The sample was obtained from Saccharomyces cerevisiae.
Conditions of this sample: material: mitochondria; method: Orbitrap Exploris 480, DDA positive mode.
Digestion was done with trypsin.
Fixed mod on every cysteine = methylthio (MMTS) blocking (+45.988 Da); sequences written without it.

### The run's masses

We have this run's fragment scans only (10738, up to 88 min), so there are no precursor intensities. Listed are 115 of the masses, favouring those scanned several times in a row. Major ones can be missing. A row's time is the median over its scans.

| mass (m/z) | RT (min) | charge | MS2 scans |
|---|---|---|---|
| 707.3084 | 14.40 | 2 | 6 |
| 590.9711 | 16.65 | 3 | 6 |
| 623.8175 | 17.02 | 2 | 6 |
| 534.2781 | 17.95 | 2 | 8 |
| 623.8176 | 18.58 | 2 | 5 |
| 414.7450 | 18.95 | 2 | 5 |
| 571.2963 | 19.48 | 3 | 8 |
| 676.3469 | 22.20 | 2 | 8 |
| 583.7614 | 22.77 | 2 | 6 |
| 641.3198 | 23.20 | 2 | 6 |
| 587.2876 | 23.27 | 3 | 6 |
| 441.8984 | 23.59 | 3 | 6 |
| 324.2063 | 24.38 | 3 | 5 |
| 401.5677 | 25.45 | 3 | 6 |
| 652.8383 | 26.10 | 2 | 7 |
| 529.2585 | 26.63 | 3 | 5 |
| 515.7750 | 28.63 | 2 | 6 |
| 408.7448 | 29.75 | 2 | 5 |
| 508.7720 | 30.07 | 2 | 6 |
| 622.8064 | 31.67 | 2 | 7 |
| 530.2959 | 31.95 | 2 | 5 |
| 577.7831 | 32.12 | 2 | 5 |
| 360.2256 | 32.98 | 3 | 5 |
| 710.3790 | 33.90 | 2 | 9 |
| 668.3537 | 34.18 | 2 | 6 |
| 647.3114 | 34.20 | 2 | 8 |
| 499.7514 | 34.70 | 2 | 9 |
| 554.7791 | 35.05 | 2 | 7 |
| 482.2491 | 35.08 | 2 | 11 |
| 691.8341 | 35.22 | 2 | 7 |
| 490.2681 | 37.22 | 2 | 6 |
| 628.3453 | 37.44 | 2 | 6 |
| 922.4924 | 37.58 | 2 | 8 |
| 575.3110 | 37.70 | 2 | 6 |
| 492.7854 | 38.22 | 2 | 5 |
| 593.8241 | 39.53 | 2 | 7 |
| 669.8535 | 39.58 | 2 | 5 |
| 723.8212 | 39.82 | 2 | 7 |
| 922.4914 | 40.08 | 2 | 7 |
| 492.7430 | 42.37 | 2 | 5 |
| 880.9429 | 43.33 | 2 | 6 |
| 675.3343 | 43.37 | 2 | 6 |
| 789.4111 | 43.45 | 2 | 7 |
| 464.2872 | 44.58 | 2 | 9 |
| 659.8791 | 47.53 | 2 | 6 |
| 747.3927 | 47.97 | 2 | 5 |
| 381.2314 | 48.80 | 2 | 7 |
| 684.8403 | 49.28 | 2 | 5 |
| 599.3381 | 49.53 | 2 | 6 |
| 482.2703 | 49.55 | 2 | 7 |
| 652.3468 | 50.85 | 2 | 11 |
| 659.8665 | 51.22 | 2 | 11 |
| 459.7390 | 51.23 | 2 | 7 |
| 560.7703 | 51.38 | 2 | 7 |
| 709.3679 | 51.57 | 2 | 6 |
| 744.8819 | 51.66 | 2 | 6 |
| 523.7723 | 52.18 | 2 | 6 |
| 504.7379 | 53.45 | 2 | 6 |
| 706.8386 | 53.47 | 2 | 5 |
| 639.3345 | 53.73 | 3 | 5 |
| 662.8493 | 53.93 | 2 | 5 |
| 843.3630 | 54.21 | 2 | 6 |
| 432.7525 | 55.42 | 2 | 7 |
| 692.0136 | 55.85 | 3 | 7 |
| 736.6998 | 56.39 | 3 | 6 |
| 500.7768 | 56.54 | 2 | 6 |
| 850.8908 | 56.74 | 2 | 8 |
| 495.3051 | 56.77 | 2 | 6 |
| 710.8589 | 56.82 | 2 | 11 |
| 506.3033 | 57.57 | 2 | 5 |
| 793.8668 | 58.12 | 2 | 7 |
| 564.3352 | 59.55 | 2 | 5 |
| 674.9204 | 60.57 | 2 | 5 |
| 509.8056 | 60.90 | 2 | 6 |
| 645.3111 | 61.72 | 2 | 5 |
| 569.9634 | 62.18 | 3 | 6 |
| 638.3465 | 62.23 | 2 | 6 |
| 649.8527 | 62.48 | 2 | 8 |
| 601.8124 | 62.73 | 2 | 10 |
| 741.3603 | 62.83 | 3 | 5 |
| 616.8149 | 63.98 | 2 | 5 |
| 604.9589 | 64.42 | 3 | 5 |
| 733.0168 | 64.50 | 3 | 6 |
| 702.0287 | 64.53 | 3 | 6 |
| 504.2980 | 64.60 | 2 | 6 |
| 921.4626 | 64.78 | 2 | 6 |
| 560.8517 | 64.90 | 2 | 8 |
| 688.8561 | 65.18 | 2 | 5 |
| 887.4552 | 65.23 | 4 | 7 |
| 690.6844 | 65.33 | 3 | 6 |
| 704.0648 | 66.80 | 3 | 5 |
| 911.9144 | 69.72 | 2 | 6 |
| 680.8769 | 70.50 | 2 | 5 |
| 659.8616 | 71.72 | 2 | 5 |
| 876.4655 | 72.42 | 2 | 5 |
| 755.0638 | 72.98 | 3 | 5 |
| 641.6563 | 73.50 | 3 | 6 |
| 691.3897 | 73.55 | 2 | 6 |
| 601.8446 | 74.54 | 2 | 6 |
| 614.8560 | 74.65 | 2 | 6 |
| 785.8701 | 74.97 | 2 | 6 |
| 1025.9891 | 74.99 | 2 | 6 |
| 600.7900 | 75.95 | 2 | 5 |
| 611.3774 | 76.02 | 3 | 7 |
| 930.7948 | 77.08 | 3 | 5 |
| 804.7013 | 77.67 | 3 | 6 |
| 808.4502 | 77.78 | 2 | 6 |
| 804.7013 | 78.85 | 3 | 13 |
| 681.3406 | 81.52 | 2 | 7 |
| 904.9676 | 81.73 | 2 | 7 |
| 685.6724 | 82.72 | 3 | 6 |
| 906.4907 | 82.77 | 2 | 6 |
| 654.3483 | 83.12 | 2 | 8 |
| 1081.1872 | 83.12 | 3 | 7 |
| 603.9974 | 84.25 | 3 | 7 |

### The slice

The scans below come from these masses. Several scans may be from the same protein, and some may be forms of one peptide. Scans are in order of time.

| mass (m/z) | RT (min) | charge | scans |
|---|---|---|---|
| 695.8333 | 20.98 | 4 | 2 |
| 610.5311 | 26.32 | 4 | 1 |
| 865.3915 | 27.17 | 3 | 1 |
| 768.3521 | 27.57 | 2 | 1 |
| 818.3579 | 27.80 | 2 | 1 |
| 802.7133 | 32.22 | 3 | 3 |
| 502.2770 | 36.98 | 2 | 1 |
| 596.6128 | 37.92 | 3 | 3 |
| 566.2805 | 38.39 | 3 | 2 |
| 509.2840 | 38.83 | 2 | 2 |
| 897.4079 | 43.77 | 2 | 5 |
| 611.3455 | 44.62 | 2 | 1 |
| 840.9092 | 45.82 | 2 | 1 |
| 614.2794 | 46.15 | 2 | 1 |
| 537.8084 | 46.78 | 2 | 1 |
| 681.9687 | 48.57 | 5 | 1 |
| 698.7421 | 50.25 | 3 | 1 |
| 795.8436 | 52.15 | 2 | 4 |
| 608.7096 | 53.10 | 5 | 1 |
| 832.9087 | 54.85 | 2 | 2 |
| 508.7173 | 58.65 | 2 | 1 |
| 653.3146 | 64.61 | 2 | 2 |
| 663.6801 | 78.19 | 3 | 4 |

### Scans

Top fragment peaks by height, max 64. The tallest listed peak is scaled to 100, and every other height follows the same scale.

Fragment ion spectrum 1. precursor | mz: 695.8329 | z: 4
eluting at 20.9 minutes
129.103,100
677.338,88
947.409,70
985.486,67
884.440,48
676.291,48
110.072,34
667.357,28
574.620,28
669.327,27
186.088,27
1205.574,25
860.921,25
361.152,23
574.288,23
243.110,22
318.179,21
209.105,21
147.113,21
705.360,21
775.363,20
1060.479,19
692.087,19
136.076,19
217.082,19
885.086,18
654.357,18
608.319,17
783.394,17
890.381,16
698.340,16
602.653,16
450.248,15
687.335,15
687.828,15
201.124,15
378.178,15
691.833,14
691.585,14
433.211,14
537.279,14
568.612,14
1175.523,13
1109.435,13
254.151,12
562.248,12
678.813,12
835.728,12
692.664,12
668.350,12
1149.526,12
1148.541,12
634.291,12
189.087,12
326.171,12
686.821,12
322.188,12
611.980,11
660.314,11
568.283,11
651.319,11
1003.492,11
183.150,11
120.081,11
Peptide matches:
- KFNSIDSHNHSKPLDIGDVNEDGNK (confidence 99%)
Source protein: Calcium-transporting ATPase 2 (PMC1, P38929)
Fragment annotation: Imm-H = 110.072, Imm-F = 120.081, y1-H2O = 129.103, y1 = 147.113, y3 = 318.179, int PLD = 326.171, y4 = 433.211, int HSKP = 450.248, y5 = 562.248, b15+++ = 574.288, b15+++ M+1 = 574.620, b16+++ = 611.980, b11++ = 634.291, b18+++ = 669.327, y6 = 676.291, b6-H2O = 687.335, prec-NH3++++ = 691.585, prec-NH3++++ M+1 = 691.833, prec-NH3++++ M+2 = 692.087, y19+++ = 692.664, b12++ = 698.340, b6 = 705.360, y7 = 775.363, b21+++ = 783.394, y23+++ = 835.728, b15++ = 860.921, y8 = 890.381, y9 = 947.409, b18++ = 1003.492, y10 = 1060.479, y11 = 1175.523

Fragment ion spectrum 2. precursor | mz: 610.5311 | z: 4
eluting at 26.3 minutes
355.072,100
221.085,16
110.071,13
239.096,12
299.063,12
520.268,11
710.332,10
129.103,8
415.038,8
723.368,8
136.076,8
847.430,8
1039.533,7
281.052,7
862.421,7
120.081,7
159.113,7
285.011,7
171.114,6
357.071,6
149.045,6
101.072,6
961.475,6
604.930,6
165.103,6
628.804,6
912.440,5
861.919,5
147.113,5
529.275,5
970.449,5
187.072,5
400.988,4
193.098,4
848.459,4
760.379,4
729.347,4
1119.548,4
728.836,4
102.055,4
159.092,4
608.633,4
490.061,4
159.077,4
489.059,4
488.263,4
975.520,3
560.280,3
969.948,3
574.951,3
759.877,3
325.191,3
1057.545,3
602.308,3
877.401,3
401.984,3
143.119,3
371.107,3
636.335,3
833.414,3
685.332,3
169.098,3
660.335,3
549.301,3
Peptide matches:
- LGENSDTGFVYHSATHSSSSLSR (confidence 90%)
Source protein: Vacuolar cation-transporting ATPase YPK9 (YPK9, Q12697)
Fragment annotation: Imm-E = 102.055, Imm-H = 110.071, Imm-F = 120.081, Imm-Y = 136.076, a2 = 143.119, b2 = 171.114, y5 = 549.301, y11++ = 560.280, y16+++ = 574.951, y17+++ = 608.633, y12++ = 628.804, y6 = 636.335, y13++ = 710.332, y7 = 723.368, y14++ = 759.877, y14++ M+1 = 760.379, y15++ = 833.414, y16++ = 861.919, y16++ M+1 = 862.421, y17++ = 912.440, y9 = 961.475, y18++ = 969.948, y18++ M+1 = 970.449, y11 = 1119.548

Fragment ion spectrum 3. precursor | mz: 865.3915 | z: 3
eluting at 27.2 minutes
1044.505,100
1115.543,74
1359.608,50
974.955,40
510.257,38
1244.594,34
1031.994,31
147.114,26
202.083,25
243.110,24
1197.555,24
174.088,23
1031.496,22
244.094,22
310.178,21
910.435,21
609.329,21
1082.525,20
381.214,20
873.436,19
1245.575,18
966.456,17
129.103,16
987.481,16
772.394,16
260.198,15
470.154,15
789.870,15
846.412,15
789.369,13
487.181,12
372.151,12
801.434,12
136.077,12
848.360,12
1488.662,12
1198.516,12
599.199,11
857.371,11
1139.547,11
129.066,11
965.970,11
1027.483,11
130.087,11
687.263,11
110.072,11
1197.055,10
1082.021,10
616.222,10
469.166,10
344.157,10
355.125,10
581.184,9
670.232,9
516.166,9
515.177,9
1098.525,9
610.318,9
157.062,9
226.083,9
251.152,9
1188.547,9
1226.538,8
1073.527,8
Peptide matches:
- NSDDTLEEINEDNKKETDDEIK (confidence 90%)
Source protein: Calcium-transporting ATPase 2 (PMC1, P38929)
Fragment annotation: y1-H2O = 129.103, y1-NH3 = 130.087, y1 = 147.114, a2 = 174.088, b2 = 202.083, y2 = 260.198, b5-H2O = 515.177, b5-NH3 = 516.166, y10++ = 610.318, y13++ = 789.369, y13++ M+1 = 789.870, y15++ = 910.435, y16-NH3++ = 966.456, y16++ = 974.955, y17++ = 1031.496, y17++ M+1 = 1031.994, y18++ = 1082.021, y18++ M+1 = 1082.525, y19++ = 1139.547, y20-NH3++ = 1188.547, y20++ = 1197.055, y20++ M+1 = 1197.555

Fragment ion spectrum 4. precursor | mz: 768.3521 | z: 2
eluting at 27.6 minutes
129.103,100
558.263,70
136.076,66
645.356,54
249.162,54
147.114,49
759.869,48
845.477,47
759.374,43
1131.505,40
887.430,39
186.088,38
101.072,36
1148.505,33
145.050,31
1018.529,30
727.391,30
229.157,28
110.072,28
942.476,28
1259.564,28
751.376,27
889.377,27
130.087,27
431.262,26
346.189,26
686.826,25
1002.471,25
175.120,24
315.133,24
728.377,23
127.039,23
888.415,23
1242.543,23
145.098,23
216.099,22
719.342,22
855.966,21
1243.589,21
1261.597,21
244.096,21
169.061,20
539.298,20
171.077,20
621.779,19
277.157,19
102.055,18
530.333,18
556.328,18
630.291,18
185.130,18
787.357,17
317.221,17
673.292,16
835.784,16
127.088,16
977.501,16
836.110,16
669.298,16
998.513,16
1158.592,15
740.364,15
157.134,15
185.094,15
Peptide matches:
- ANENDM[Oxidation]SIDVNGIK (confidence 99%)
Source protein: Iron-sulfur cluster biogenesis chaperone, mitochondrial (SSQ1, Q05931)
Fragment annotation: Imm-E = 102.055, y1-H2O = 129.103, y1-NH3 = 130.087, y1 = 147.114, b2-NH3 = 169.061, b2 = 186.088, b3 = 315.133, y3 = 317.221, y4 = 431.262, y5 = 530.333, y6 = 645.356, y8 = 845.477

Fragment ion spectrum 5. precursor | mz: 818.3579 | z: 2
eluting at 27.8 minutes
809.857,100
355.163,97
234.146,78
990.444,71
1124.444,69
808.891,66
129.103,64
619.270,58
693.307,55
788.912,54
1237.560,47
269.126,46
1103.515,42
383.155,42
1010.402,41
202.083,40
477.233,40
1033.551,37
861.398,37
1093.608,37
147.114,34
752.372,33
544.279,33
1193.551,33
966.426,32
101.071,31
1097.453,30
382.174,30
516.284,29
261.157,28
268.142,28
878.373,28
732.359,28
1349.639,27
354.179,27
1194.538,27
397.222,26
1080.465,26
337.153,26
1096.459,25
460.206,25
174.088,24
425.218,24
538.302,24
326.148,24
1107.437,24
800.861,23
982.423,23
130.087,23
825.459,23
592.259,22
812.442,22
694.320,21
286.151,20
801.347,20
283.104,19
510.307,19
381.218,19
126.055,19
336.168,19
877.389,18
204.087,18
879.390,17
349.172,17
Peptide matches:
- NSDDTLEEINEDNK (confidence 90%)
Source protein: Calcium-transporting ATPase 2 (PMC1, P38929)
Fragment annotation: y1-H2O = 129.103, y1-NH3 = 130.087, y1 = 147.114, a2 = 174.088, b2 = 202.083, y2 = 261.157, y5 = 619.270, y6 = 732.359, y7 = 861.398, y8 = 990.444, y9 = 1103.515

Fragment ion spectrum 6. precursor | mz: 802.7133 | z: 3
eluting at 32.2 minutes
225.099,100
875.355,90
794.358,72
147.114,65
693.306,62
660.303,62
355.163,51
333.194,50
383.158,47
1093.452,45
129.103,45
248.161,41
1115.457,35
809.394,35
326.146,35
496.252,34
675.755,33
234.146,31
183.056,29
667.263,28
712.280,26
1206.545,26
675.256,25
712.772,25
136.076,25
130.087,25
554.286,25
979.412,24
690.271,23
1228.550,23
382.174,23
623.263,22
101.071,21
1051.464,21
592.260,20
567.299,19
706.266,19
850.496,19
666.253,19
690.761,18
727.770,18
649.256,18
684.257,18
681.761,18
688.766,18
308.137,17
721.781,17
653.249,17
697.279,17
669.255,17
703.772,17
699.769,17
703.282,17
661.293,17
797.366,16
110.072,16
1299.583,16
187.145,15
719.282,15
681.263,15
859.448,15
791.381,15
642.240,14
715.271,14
Peptide matches:
- SHTVAAQGGINAALGNM[Oxidation]HPDDWK (confidence 99%)
Source protein: Succinate dehydrogenase [ubiquinone] flavoprotein subunit 2, mitochondrial (YJL045W, P47052)
Fragment annotation: Imm-Q = 101.071, Imm-H = 110.072, y1-H2O = 129.103, y1-NH3 = 130.087, y1 = 147.114, b2 = 225.099, b3-H2O = 308.137, b3 = 326.146, y2 = 333.194, b5 = 496.252, b12++ = 554.286, b6 = 567.299, y5 = 660.303, b9-H2O = 791.381, y6 = 797.366, b9 = 809.394, y9-CH4SO = 1051.464, y9 = 1115.457, y10 = 1228.550, y11 = 1299.583

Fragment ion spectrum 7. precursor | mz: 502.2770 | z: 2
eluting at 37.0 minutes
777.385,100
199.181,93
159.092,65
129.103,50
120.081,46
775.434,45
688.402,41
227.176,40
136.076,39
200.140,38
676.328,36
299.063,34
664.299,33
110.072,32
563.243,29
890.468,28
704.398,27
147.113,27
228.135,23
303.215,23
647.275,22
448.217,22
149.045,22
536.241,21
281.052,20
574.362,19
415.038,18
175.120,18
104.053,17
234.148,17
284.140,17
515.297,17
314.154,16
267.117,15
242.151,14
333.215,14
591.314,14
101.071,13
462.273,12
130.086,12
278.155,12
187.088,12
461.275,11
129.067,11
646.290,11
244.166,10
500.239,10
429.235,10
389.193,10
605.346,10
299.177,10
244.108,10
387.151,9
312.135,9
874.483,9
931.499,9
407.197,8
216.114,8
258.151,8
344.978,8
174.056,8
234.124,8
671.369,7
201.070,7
Peptide matches:
- LLIQEEMK (confidence 99%)
Source protein: Vacuolar cation-transporting ATPase YPK9 (YPK9, Q12697)
Fragment annotation: Imm-Q = 101.071, Imm-M = 104.053, y1-H2O = 129.103, y1-NH3 = 130.086, y1 = 147.113, a2 = 199.181, b2 = 227.176, y2 = 278.155, int QEE = 387.151, y6++ = 389.193, y3 = 407.197, int IQEE = 500.239, y4 = 536.241, y5-H2O = 646.290, y5-NH3 = 647.275, y5 = 664.299, y6 = 777.385, y7 = 890.468

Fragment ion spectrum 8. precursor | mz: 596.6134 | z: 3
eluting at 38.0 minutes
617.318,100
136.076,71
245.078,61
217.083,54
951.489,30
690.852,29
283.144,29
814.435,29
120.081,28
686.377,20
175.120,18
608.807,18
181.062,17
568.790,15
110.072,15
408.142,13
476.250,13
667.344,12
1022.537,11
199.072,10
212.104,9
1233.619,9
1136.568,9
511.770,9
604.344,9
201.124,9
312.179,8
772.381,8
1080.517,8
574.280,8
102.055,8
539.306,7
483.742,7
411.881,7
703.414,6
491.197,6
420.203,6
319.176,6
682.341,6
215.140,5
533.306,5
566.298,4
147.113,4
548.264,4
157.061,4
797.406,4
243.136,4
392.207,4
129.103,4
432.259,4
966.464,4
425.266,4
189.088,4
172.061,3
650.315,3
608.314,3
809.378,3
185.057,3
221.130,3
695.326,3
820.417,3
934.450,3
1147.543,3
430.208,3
Peptide matches:
- DEYFPNAHQFNIHR (confidence 99%)
Source protein: Lanosterol 14-alpha demethylase CYP51 (ERG11, P10614)
Fragment annotation: Imm-E = 102.055, Imm-H = 110.072, Imm-F = 120.081, Imm-Y = 136.076, y1 = 175.120, int PN = 212.104, a2 = 217.083, b2 = 245.078, y2 = 312.179, b3 = 408.142, int PNAH = 420.203, y3 = 425.266, int FPNA = 430.208, y7++ = 476.250, y8++ = 511.770, y4 = 539.306, int PNAHQ = 548.264, y9++ = 568.790, y10-NH3++ = 608.807, y10++ = 617.318, y11-NH3++ = 682.341, y5 = 686.377, y11++ = 690.852, int PNAHQF = 695.326, y12++ = 772.381, y6-NH3 = 797.406, y6 = 814.435, y7 = 951.489, y8 = 1022.537, y9 = 1136.568, y10 = 1233.619

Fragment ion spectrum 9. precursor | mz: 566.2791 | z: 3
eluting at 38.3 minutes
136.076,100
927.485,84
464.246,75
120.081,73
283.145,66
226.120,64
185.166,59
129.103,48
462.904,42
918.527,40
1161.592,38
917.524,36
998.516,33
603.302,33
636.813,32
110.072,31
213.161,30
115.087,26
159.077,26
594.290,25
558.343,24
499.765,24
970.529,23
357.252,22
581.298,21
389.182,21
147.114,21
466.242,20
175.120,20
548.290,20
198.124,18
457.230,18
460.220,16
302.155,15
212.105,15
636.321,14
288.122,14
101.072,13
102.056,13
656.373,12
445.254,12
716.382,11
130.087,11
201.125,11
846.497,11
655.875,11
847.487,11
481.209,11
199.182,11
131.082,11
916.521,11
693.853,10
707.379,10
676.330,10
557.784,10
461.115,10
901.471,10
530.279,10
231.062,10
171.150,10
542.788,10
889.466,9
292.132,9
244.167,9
Peptide matches:
- FYPQYAPNLHYQR (confidence 99%)
Source protein: Vacuolar cation-transporting ATPase YPK9 (YPK9, Q12697)
Fragment annotation: Imm-Q = 101.072, Imm-H = 110.072, Imm-F = 120.081, Imm-Y = 136.076, y1 = 175.120, int PQ-CO = 198.124, int PN = 212.105, int PQ = 226.120, a2 = 283.145, int QY = 292.132, y4++ = 302.155, int YPQ = 389.182, int PQYA = 460.220, y11+++ = 462.904, y7++ = 464.246, y3 = 466.242, y8++ = 499.765, y9++ = 581.298, y4 = 603.302, y10-NH3++ = 636.813, y11++ = 693.853, y5 = 716.382, y7 = 927.485, y8 = 998.516, y9 = 1161.592

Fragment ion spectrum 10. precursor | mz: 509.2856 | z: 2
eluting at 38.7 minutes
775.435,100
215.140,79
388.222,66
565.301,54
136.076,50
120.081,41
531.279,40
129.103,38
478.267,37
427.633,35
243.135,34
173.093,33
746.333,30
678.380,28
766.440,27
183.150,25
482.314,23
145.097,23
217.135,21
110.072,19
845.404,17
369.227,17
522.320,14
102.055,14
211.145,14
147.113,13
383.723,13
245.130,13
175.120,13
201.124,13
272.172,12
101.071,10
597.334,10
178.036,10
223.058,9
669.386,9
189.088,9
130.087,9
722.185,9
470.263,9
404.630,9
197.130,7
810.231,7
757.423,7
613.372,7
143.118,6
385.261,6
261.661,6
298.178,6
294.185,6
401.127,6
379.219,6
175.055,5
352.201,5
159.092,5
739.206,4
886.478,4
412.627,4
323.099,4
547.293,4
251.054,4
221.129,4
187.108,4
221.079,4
Peptide matches:
- IEPLSPSFK (confidence 99%)
Source protein: Carboxypeptidase S (CPS1, P27614)
Fragment annotation: Imm-E = 102.055, Imm-F = 120.081, y1-H2O = 129.103, y1-NH3 = 130.087, y1 = 147.113, int PL-CO = 183.150, int LS = 201.124, int PL = 211.145, a2 = 215.140, b2 = 243.135, y2 = 294.185, int PLS = 298.178, y7-H2O++ = 379.219, y7++ = 388.222, y4 = 478.267, y5-H2O = 547.293, y5 = 565.301, y6 = 678.380, y7-H2O = 757.423, y7 = 775.435, y8-H2O = 886.478

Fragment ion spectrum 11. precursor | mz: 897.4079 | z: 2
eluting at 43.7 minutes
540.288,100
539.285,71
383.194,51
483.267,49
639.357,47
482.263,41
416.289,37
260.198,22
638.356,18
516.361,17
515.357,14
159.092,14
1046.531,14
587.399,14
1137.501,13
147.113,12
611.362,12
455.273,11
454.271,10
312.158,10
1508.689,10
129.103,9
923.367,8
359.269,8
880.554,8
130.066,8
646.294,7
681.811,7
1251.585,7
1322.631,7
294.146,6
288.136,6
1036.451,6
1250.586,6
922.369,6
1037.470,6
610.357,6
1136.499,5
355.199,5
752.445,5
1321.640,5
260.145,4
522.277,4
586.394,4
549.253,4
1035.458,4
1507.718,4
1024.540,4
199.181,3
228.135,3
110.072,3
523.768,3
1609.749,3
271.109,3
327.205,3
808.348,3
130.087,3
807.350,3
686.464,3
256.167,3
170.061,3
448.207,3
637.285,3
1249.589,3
Peptide matches:
- WTGEALTIDEETGEDK (confidence 90%)
Source protein: Succinate dehydrogenase [ubiquinone] flavoprotein subunit 2, mitochondrial (YJL045W, P47052)
Fragment annotation: y1-H2O = 129.103, y1-NH3 = 130.087, y1 = 147.113, Imm-W = 159.092, b2 = 288.136, y4 = 448.207, y5 = 549.253, y7 = 807.350, y7 M+1 = 808.348, y8 = 922.369, y9 = 1035.458, y10 = 1136.499, y11 = 1249.589

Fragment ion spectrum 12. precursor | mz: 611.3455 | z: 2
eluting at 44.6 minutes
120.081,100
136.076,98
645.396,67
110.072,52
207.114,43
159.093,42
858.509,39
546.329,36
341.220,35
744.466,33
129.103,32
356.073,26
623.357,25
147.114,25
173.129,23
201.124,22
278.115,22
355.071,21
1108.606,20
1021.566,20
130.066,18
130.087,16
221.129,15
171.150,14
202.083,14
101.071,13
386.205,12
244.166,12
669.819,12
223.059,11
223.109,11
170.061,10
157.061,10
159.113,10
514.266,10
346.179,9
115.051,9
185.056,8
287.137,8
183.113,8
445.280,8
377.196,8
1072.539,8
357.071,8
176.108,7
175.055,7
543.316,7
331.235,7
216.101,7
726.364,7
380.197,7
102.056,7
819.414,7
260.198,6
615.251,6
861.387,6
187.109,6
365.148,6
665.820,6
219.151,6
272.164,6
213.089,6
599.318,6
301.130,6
Peptide matches:
- LSYNVVTNAIK (confidence 99%)
Source protein: Nucleus-vacuole junction protein 2 (NVJ2, Q06833)
Fragment annotation: y1-H2O = 129.103, y1-NH3 = 130.087, Imm-Y = 136.076, y1 = 147.114, a2 = 173.129, b2-H2O = 183.113, b2 = 201.124, y2 = 260.198, int TNA = 287.137, y3 = 331.235, b3-H2O = 346.179, int SYN = 365.148, int VTNA = 386.205, y4 = 445.280, y5 = 546.329, y6 = 645.396, y7 = 744.466, y8 = 858.509, y9 = 1021.566, y10 = 1108.606

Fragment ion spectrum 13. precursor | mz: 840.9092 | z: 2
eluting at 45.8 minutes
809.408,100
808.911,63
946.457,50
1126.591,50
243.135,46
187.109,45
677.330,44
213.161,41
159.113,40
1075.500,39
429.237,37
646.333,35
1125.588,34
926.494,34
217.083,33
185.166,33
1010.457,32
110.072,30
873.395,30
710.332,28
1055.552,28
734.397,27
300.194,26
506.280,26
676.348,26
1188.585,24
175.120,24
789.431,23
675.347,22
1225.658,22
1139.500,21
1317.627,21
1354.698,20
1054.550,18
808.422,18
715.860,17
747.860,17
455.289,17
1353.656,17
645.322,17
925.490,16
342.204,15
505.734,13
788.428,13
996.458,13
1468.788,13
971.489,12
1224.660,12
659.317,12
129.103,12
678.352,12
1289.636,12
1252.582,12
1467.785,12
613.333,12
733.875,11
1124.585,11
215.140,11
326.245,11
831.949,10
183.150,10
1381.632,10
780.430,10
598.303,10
Peptide matches:
- SVIELEHYGM[Oxidation]PFSR (confidence 99%)
Source protein: Succinate dehydrogenase [ubiquinone] flavoprotein subunit 2, mitochondrial (YJL045W, P47052)
Fragment annotation: Imm-H = 110.072, a2 = 159.113, y1 = 175.120, b2 = 187.109, b3 = 300.194, int VIE = 342.204, b4 = 429.237, int VIEL = 455.289, y8++ = 505.734, y4 = 506.280, y6-CH4SO = 646.333, y6 = 710.332, y12-CH4SO++ = 715.860, y12++ = 747.860, a7 = 780.430, b7 = 808.422, prec-CH4SO++ = 808.911, prec-CH4SO++ M+1 = 809.408, y7 = 873.395, y8-CH4SO = 946.457, b8 = 971.489, y8 = 1010.457, y9-CH4SO = 1075.500, y9 = 1139.500, y10-CH4SO = 1188.585, y10 = 1252.582, y11-CH4SO = 1317.627, y11 = 1381.632

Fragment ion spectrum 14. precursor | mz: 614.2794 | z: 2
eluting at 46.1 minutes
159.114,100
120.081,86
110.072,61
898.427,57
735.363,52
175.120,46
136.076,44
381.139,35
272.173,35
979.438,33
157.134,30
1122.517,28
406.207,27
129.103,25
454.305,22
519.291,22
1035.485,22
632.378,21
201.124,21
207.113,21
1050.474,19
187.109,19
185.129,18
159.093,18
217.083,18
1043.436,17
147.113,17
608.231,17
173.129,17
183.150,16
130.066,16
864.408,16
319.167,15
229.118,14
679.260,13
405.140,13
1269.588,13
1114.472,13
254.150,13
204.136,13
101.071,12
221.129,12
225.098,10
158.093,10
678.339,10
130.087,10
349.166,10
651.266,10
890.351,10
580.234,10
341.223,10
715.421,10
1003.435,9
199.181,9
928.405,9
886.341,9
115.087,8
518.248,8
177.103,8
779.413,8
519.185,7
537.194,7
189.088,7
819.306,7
Peptide matches:
- IADCM[Oxidation]LISGSR (confidence 99%)
Source protein: Calcium-transporting ATPase 2 (PMC1, P38929)
Fragment annotation: a2 = 157.134, y1-NH3 = 158.093, y1 = 175.120, b2 = 185.129, y4 = 406.207, y5 = 519.291, y6 = 632.378, y7 = 779.413, y8-CH4SO = 864.408, y8 = 928.405, y9-CH4SO = 979.438, y9 = 1043.436, y10-CH4SO = 1050.474, y10 = 1114.472

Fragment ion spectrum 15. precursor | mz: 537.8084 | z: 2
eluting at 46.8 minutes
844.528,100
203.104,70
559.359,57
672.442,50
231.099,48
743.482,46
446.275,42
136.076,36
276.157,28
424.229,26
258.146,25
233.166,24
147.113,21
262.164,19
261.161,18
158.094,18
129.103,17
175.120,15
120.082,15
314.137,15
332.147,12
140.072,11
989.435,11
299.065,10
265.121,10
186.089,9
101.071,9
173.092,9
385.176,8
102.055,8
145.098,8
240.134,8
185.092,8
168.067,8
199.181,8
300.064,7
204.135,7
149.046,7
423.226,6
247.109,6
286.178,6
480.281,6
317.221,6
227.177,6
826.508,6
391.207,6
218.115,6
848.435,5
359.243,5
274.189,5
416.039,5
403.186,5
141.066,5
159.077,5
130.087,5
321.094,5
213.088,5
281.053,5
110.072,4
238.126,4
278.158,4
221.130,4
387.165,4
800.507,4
Peptide matches:
- TETALLSLAR (confidence 90%)
Source protein: Calcium-transporting ATPase 2 (PMC1, P38929)
Fragment annotation: Imm-E = 102.055, int TA-CO = 145.098, y1-NH3 = 158.094, int TA = 173.092, y1 = 175.120, int LL-CO = 199.181, a2 = 203.104, b2-H2O = 213.088, int LL = 227.177, b2 = 231.099, int TAL = 286.178, b3-H2O = 314.137, b3 = 332.147, y3 = 359.243, b4-H2O = 385.176, b4 = 403.186, y4 = 446.275, y5 = 559.359, y6 = 672.442, y7 = 743.482, y8 = 844.528

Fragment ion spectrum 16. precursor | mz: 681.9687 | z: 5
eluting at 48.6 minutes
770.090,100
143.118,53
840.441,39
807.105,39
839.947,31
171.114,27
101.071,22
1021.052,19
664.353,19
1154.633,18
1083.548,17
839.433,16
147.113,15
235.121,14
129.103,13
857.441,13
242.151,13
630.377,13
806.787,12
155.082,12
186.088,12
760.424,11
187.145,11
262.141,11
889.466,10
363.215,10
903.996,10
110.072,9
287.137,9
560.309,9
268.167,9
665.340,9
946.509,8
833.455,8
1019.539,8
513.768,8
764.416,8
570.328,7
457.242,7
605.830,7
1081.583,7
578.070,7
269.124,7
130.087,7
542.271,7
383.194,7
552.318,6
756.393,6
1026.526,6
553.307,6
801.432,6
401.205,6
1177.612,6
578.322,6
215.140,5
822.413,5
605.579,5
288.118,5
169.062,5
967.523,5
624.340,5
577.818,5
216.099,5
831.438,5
Peptide matches:
- AVANTIADTLQPGLPHKPLASNIGHESIANLDK (confidence 99%)
Source protein: Succinate dehydrogenase [ubiquinone] flavoprotein subunit 2, mitochondrial (YJL045W, P47052)
Fragment annotation: Imm-Q = 101.071, Imm-H = 110.072, y1-H2O = 129.103, y1-NH3 = 130.087, a2 = 143.118, y1 = 147.113, int PG = 155.082, b2 = 171.114, int AN = 186.088, int TI-CO = 187.145, int TI = 215.140, int NT = 216.099, int PH = 235.121, b3 = 242.151, y2 = 262.141, int PGL = 268.167, int ANT-H2O = 269.124, int ANT = 287.137, int ADT = 288.118, int PHK = 363.215, int TIAD = 401.205, b5 = 457.242, y9++ = 513.768, b6-H2O = 552.318, y5 = 560.309, b6 = 570.328, b7-NH3 = 624.340, int PGLPHK = 630.377, b8 = 756.393, y7 = 760.424, y22+++ = 770.090, y16-NH3++ = 831.438, b9-H2O = 839.433, y16++ = 839.947, y16++ M+1 = 840.441, b9 = 857.441, y8 = 889.466, y17++ = 903.996, y19++ = 1021.052, y9 = 1026.526, y10 = 1083.548, y22++ = 1154.633

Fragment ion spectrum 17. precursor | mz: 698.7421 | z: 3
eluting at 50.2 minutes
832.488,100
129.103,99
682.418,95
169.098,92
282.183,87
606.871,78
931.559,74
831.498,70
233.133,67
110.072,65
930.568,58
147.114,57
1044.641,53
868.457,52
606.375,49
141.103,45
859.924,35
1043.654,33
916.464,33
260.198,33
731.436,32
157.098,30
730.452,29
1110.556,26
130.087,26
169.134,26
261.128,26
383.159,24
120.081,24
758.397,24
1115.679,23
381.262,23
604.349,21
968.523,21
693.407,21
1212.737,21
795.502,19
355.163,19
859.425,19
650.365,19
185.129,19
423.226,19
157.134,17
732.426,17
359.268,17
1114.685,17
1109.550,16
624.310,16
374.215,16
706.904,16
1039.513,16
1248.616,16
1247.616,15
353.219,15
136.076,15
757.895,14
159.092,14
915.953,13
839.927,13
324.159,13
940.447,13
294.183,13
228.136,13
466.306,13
Peptide matches:
- NKDHILLQLSHLPPEVLK (confidence 90%)
Source protein: Succinate dehydrogenase [ubiquinone] flavoprotein subunit 2, mitochondrial (YJL045W, P47052)
Fragment annotation: Imm-H = 110.072, y1-H2O = 129.103, y1-NH3 = 130.087, y1 = 147.114, y2 = 260.198, y3 = 359.268, b11++ = 650.365, y6 = 682.418, b12++ = 706.904, y7 = 795.502

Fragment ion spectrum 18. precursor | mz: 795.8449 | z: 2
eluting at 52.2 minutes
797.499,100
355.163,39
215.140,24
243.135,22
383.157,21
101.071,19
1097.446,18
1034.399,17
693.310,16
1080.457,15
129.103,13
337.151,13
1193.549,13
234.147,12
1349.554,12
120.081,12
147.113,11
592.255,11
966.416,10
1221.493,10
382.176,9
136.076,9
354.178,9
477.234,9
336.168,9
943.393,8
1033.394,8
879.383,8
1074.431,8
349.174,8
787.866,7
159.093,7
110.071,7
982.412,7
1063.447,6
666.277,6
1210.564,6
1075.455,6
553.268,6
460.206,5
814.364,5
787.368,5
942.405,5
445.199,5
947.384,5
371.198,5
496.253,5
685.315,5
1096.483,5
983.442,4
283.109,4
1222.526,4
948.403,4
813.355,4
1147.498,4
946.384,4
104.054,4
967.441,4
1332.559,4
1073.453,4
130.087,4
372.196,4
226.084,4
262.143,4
Peptide matches:
- IEQFMEEMYQDK (confidence 99%)
Source protein: Squalene synthase ERG9 (ERG9, P29704)
Fragment annotation: Imm-Q = 101.071, Imm-M = 104.054, Imm-F = 120.081, y1-H2O = 129.103, y1-NH3 = 130.087, Imm-Y = 136.076, y1 = 147.113, a2 = 215.140, b2 = 243.135, y2 = 262.143, b3 = 371.198, y3-H2O = 372.196, y4 = 553.268, y10-NH3++ = 666.277, y6 = 813.355, y7 = 942.405, y8 = 1073.453

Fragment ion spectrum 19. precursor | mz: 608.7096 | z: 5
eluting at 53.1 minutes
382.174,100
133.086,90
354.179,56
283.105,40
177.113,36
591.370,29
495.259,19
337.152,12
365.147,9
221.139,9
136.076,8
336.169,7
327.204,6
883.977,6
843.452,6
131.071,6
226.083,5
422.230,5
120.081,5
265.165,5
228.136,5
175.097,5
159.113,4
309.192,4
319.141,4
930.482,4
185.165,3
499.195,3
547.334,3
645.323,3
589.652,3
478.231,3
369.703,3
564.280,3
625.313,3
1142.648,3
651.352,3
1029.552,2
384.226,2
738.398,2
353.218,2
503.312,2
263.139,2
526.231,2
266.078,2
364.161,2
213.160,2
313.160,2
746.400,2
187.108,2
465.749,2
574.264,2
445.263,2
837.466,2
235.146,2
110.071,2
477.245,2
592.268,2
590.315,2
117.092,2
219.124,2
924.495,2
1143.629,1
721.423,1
Peptide matches:
- DM[Oxidation]HVPNTSYVIPAGYHVLVSPGYTHLR (confidence 90%)
Source protein: Lanosterol 14-alpha demethylase CYP51 (ERG11, P10614)
Fragment annotation: Imm-H = 110.071, Imm-Y = 136.076, y7++ = 422.230, y8++ = 465.749, b4 = 499.195, y16+++ = 589.652, y6 = 746.400, y7 = 843.452, y16++ = 883.977, y8 = 930.482, y9 = 1029.552, y10 = 1142.648

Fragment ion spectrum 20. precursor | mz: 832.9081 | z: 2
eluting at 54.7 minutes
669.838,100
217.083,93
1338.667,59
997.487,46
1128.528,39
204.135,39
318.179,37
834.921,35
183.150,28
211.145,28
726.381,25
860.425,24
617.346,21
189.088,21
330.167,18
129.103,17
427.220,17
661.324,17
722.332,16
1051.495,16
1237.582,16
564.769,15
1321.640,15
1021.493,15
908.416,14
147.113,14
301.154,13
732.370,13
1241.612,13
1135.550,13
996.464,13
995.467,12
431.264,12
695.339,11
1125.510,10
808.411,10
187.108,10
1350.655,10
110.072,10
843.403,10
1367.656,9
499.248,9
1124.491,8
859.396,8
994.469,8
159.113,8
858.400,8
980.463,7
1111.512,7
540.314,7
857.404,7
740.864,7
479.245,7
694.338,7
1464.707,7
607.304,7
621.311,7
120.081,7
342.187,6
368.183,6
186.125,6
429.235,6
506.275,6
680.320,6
Compared with scan 13, this peptide measures about 16.00 Da lighter. Recurring here: scan 13's b2, b4, b7 and y4. Moved by the same mass: scan 13's y6 to 694.338, y7 to 857.404, y8 to 994.469.
Peptide matches:
- SVIELEHYGMPFSR (confidence 90%)
Source protein: Succinate dehydrogenase [ubiquinone] flavoprotein subunit 2, mitochondrial (YJL045W, P47052)
Fragment annotation: Imm-H = 110.072, Imm-F = 120.081, a2 = 159.113, b2 = 187.108, b4 = 429.235, y4 = 506.275, y6 = 694.338, b7 = 808.411, y7 = 857.404, y8 = 994.469

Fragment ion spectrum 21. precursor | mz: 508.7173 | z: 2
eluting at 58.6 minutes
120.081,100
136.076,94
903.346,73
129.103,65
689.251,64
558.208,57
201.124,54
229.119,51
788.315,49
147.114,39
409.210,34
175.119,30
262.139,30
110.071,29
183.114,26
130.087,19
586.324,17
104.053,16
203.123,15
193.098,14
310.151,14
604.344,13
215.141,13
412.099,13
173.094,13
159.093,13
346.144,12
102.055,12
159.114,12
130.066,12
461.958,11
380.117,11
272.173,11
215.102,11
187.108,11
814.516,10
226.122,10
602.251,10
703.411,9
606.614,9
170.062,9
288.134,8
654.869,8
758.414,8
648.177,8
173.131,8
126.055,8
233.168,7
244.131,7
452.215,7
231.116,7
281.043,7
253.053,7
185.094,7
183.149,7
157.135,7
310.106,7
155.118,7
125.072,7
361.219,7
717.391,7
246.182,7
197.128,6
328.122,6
Peptide matches:
- IDVMCFDK (confidence 99%)
Source protein: Vacuolar cation-transporting ATPase YPK9 (YPK9, Q12697)
Fragment annotation: Imm-M = 104.053, Imm-F = 120.081, y1-H2O = 129.103, y1-NH3 = 130.087, y1 = 147.114, int DV-CO = 187.108, a2 = 201.124, int VM-CO = 203.123, int DV = 215.102, b2 = 229.119, int VM = 231.116, y2-H2O = 244.131, y2 = 262.139, int DVM = 346.144, int VMC = 380.117, y3 = 409.210, int CFD = 412.099, y4 = 558.208, y5 = 689.251, y6 = 788.315, y7 = 903.346

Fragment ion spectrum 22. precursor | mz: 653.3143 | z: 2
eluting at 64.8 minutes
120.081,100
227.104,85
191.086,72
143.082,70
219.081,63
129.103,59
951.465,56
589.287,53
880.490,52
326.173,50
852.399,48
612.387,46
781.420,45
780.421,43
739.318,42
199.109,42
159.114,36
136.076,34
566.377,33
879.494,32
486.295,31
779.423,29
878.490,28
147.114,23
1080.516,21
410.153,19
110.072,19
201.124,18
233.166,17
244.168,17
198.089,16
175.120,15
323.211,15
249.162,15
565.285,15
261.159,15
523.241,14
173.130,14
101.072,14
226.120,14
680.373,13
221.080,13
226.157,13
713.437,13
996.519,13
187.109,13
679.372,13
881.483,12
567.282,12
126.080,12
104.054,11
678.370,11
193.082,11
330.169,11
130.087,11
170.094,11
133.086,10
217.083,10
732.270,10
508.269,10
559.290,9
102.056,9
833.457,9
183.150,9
Peptide matches:
- GAPEVISEICNK (confidence 99%)
Source protein: Vacuolar cation-transporting ATPase YPK9 (YPK9, Q12697)
Fragment annotation: a2 = 101.072, Imm-E = 102.056, y1-H2O = 129.103, y1-NH3 = 130.087, y1 = 147.114, b3 = 226.120, y2 = 261.159, y3 = 410.153, y4 = 523.241, y10++ = 589.287, y6 = 739.318, y7 = 852.399, y8 = 951.465, y9 = 1080.516

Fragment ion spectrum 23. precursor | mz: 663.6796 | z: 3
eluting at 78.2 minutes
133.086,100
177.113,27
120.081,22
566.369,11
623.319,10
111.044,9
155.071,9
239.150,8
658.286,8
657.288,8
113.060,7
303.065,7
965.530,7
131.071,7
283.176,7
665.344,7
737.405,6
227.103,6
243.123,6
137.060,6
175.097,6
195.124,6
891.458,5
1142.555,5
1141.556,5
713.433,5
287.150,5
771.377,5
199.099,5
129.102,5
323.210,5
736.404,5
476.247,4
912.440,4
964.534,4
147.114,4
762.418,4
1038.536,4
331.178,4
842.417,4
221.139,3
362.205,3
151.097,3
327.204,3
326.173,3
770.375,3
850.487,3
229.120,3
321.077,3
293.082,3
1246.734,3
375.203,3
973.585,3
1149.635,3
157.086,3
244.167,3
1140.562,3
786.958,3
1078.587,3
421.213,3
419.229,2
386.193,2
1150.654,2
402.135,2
Peptide matches:
- DKDSPNIAALDLLFNSQK (confidence 99%)
Source protein: Calcium-transporting ATPase 2 (PMC1, P38929)
Fragment annotation: Imm-F = 120.081, y1-H2O = 129.102, y1 = 147.114, b2-NH3 = 227.103, y3 = 362.205, b8++ = 421.213, y4 = 476.247, y5 = 623.319, b6 = 657.288, y6 = 736.404, b7 = 770.375, b9 = 912.440, b11 = 1140.562

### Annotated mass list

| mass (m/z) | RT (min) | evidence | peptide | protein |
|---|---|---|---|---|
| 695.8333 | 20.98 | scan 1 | KFNSIDSHNHSKPLDIGDVNEDGNK | PMC1 |
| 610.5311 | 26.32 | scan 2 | LGENSDTGFVYHSATHSSSSLSR | YPK9 |
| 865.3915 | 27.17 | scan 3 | NSDDTLEEINEDNKKETDDEIK | PMC1 |
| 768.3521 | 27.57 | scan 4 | ANENDM[Oxidation]SIDVNGIK | SSQ1 |
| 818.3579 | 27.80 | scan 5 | NSDDTLEEINEDNK | PMC1 |
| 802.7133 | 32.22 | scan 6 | SHTVAAQGGINAALGNM[Oxidation]HPDDWK | YJL045W |
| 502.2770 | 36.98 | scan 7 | LLIQEEMK | YPK9 |
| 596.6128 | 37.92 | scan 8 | DEYFPNAHQFNIHR | ERG11 |
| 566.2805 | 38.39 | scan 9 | FYPQYAPNLHYQR | YPK9 |
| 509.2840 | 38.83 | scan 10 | IEPLSPSFK | CPS1 |
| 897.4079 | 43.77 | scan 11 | WTGEALTIDEETGEDK | YJL045W |
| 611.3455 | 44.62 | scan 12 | LSYNVVTNAIK | NVJ2 |
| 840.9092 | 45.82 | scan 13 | SVIELEHYGM[Oxidation]PFSR | YJL045W |
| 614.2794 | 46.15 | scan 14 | IADCM[Oxidation]LISGSR | PMC1 |
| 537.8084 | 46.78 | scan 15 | TETALLSLAR | PMC1 |
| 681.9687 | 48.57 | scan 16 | AVANTIADTLQPGLPHKPLASNIGHESIANLDK | YJL045W |
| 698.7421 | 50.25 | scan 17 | NKDHILLQLSHLPPEVLK | YJL045W |
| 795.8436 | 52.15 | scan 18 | IEQFMEEMYQDK | ERG9 |
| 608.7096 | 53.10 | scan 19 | DM[Oxidation]HVPNTSYVIPAGYHVLVSPGYTHLR | ERG11 |
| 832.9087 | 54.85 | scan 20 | SVIELEHYGMPFSR | YJL045W |
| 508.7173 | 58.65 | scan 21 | IDVMCFDK | YPK9 |
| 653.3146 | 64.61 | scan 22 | GAPEVISEICNK | YPK9 |
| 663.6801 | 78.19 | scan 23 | DKDSPNIAALDLLFNSQK | PMC1 |

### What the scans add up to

- Scans 1, 3, 5, 14, 15 and 23: 6 peptides of Calcium-transporting ATPase 2 (PMC1, P38929). These scans cover residues 263-298, 574-583, 658-679 and 709-726 of its 1173 residues.
- Scans 2, 7, 9, 21 and 22: 5 peptides of Vacuolar cation-transporting ATPase YPK9 (YPK9, Q12697). These scans cover residues 199-221, 288-300, 775-782, 959-970 and 1461-1468 of its 1472 residues.
- Scans 6, 11, 13, 16, 17 and 20: 5 peptides of Succinate dehydrogenase [ubiquinone] flavoprotein subunit 2, mitochondrial (YJL045W, P47052). These scans cover residues 83-105, 134-147, 345-362, 402-417 and 453-485 of its 634 residues.
- Scans 8 and 19: 2 peptides of Lanosterol 14-alpha demethylase CYP51 (ERG11, P10614). These scans cover residues 390-430 of its 530 residues.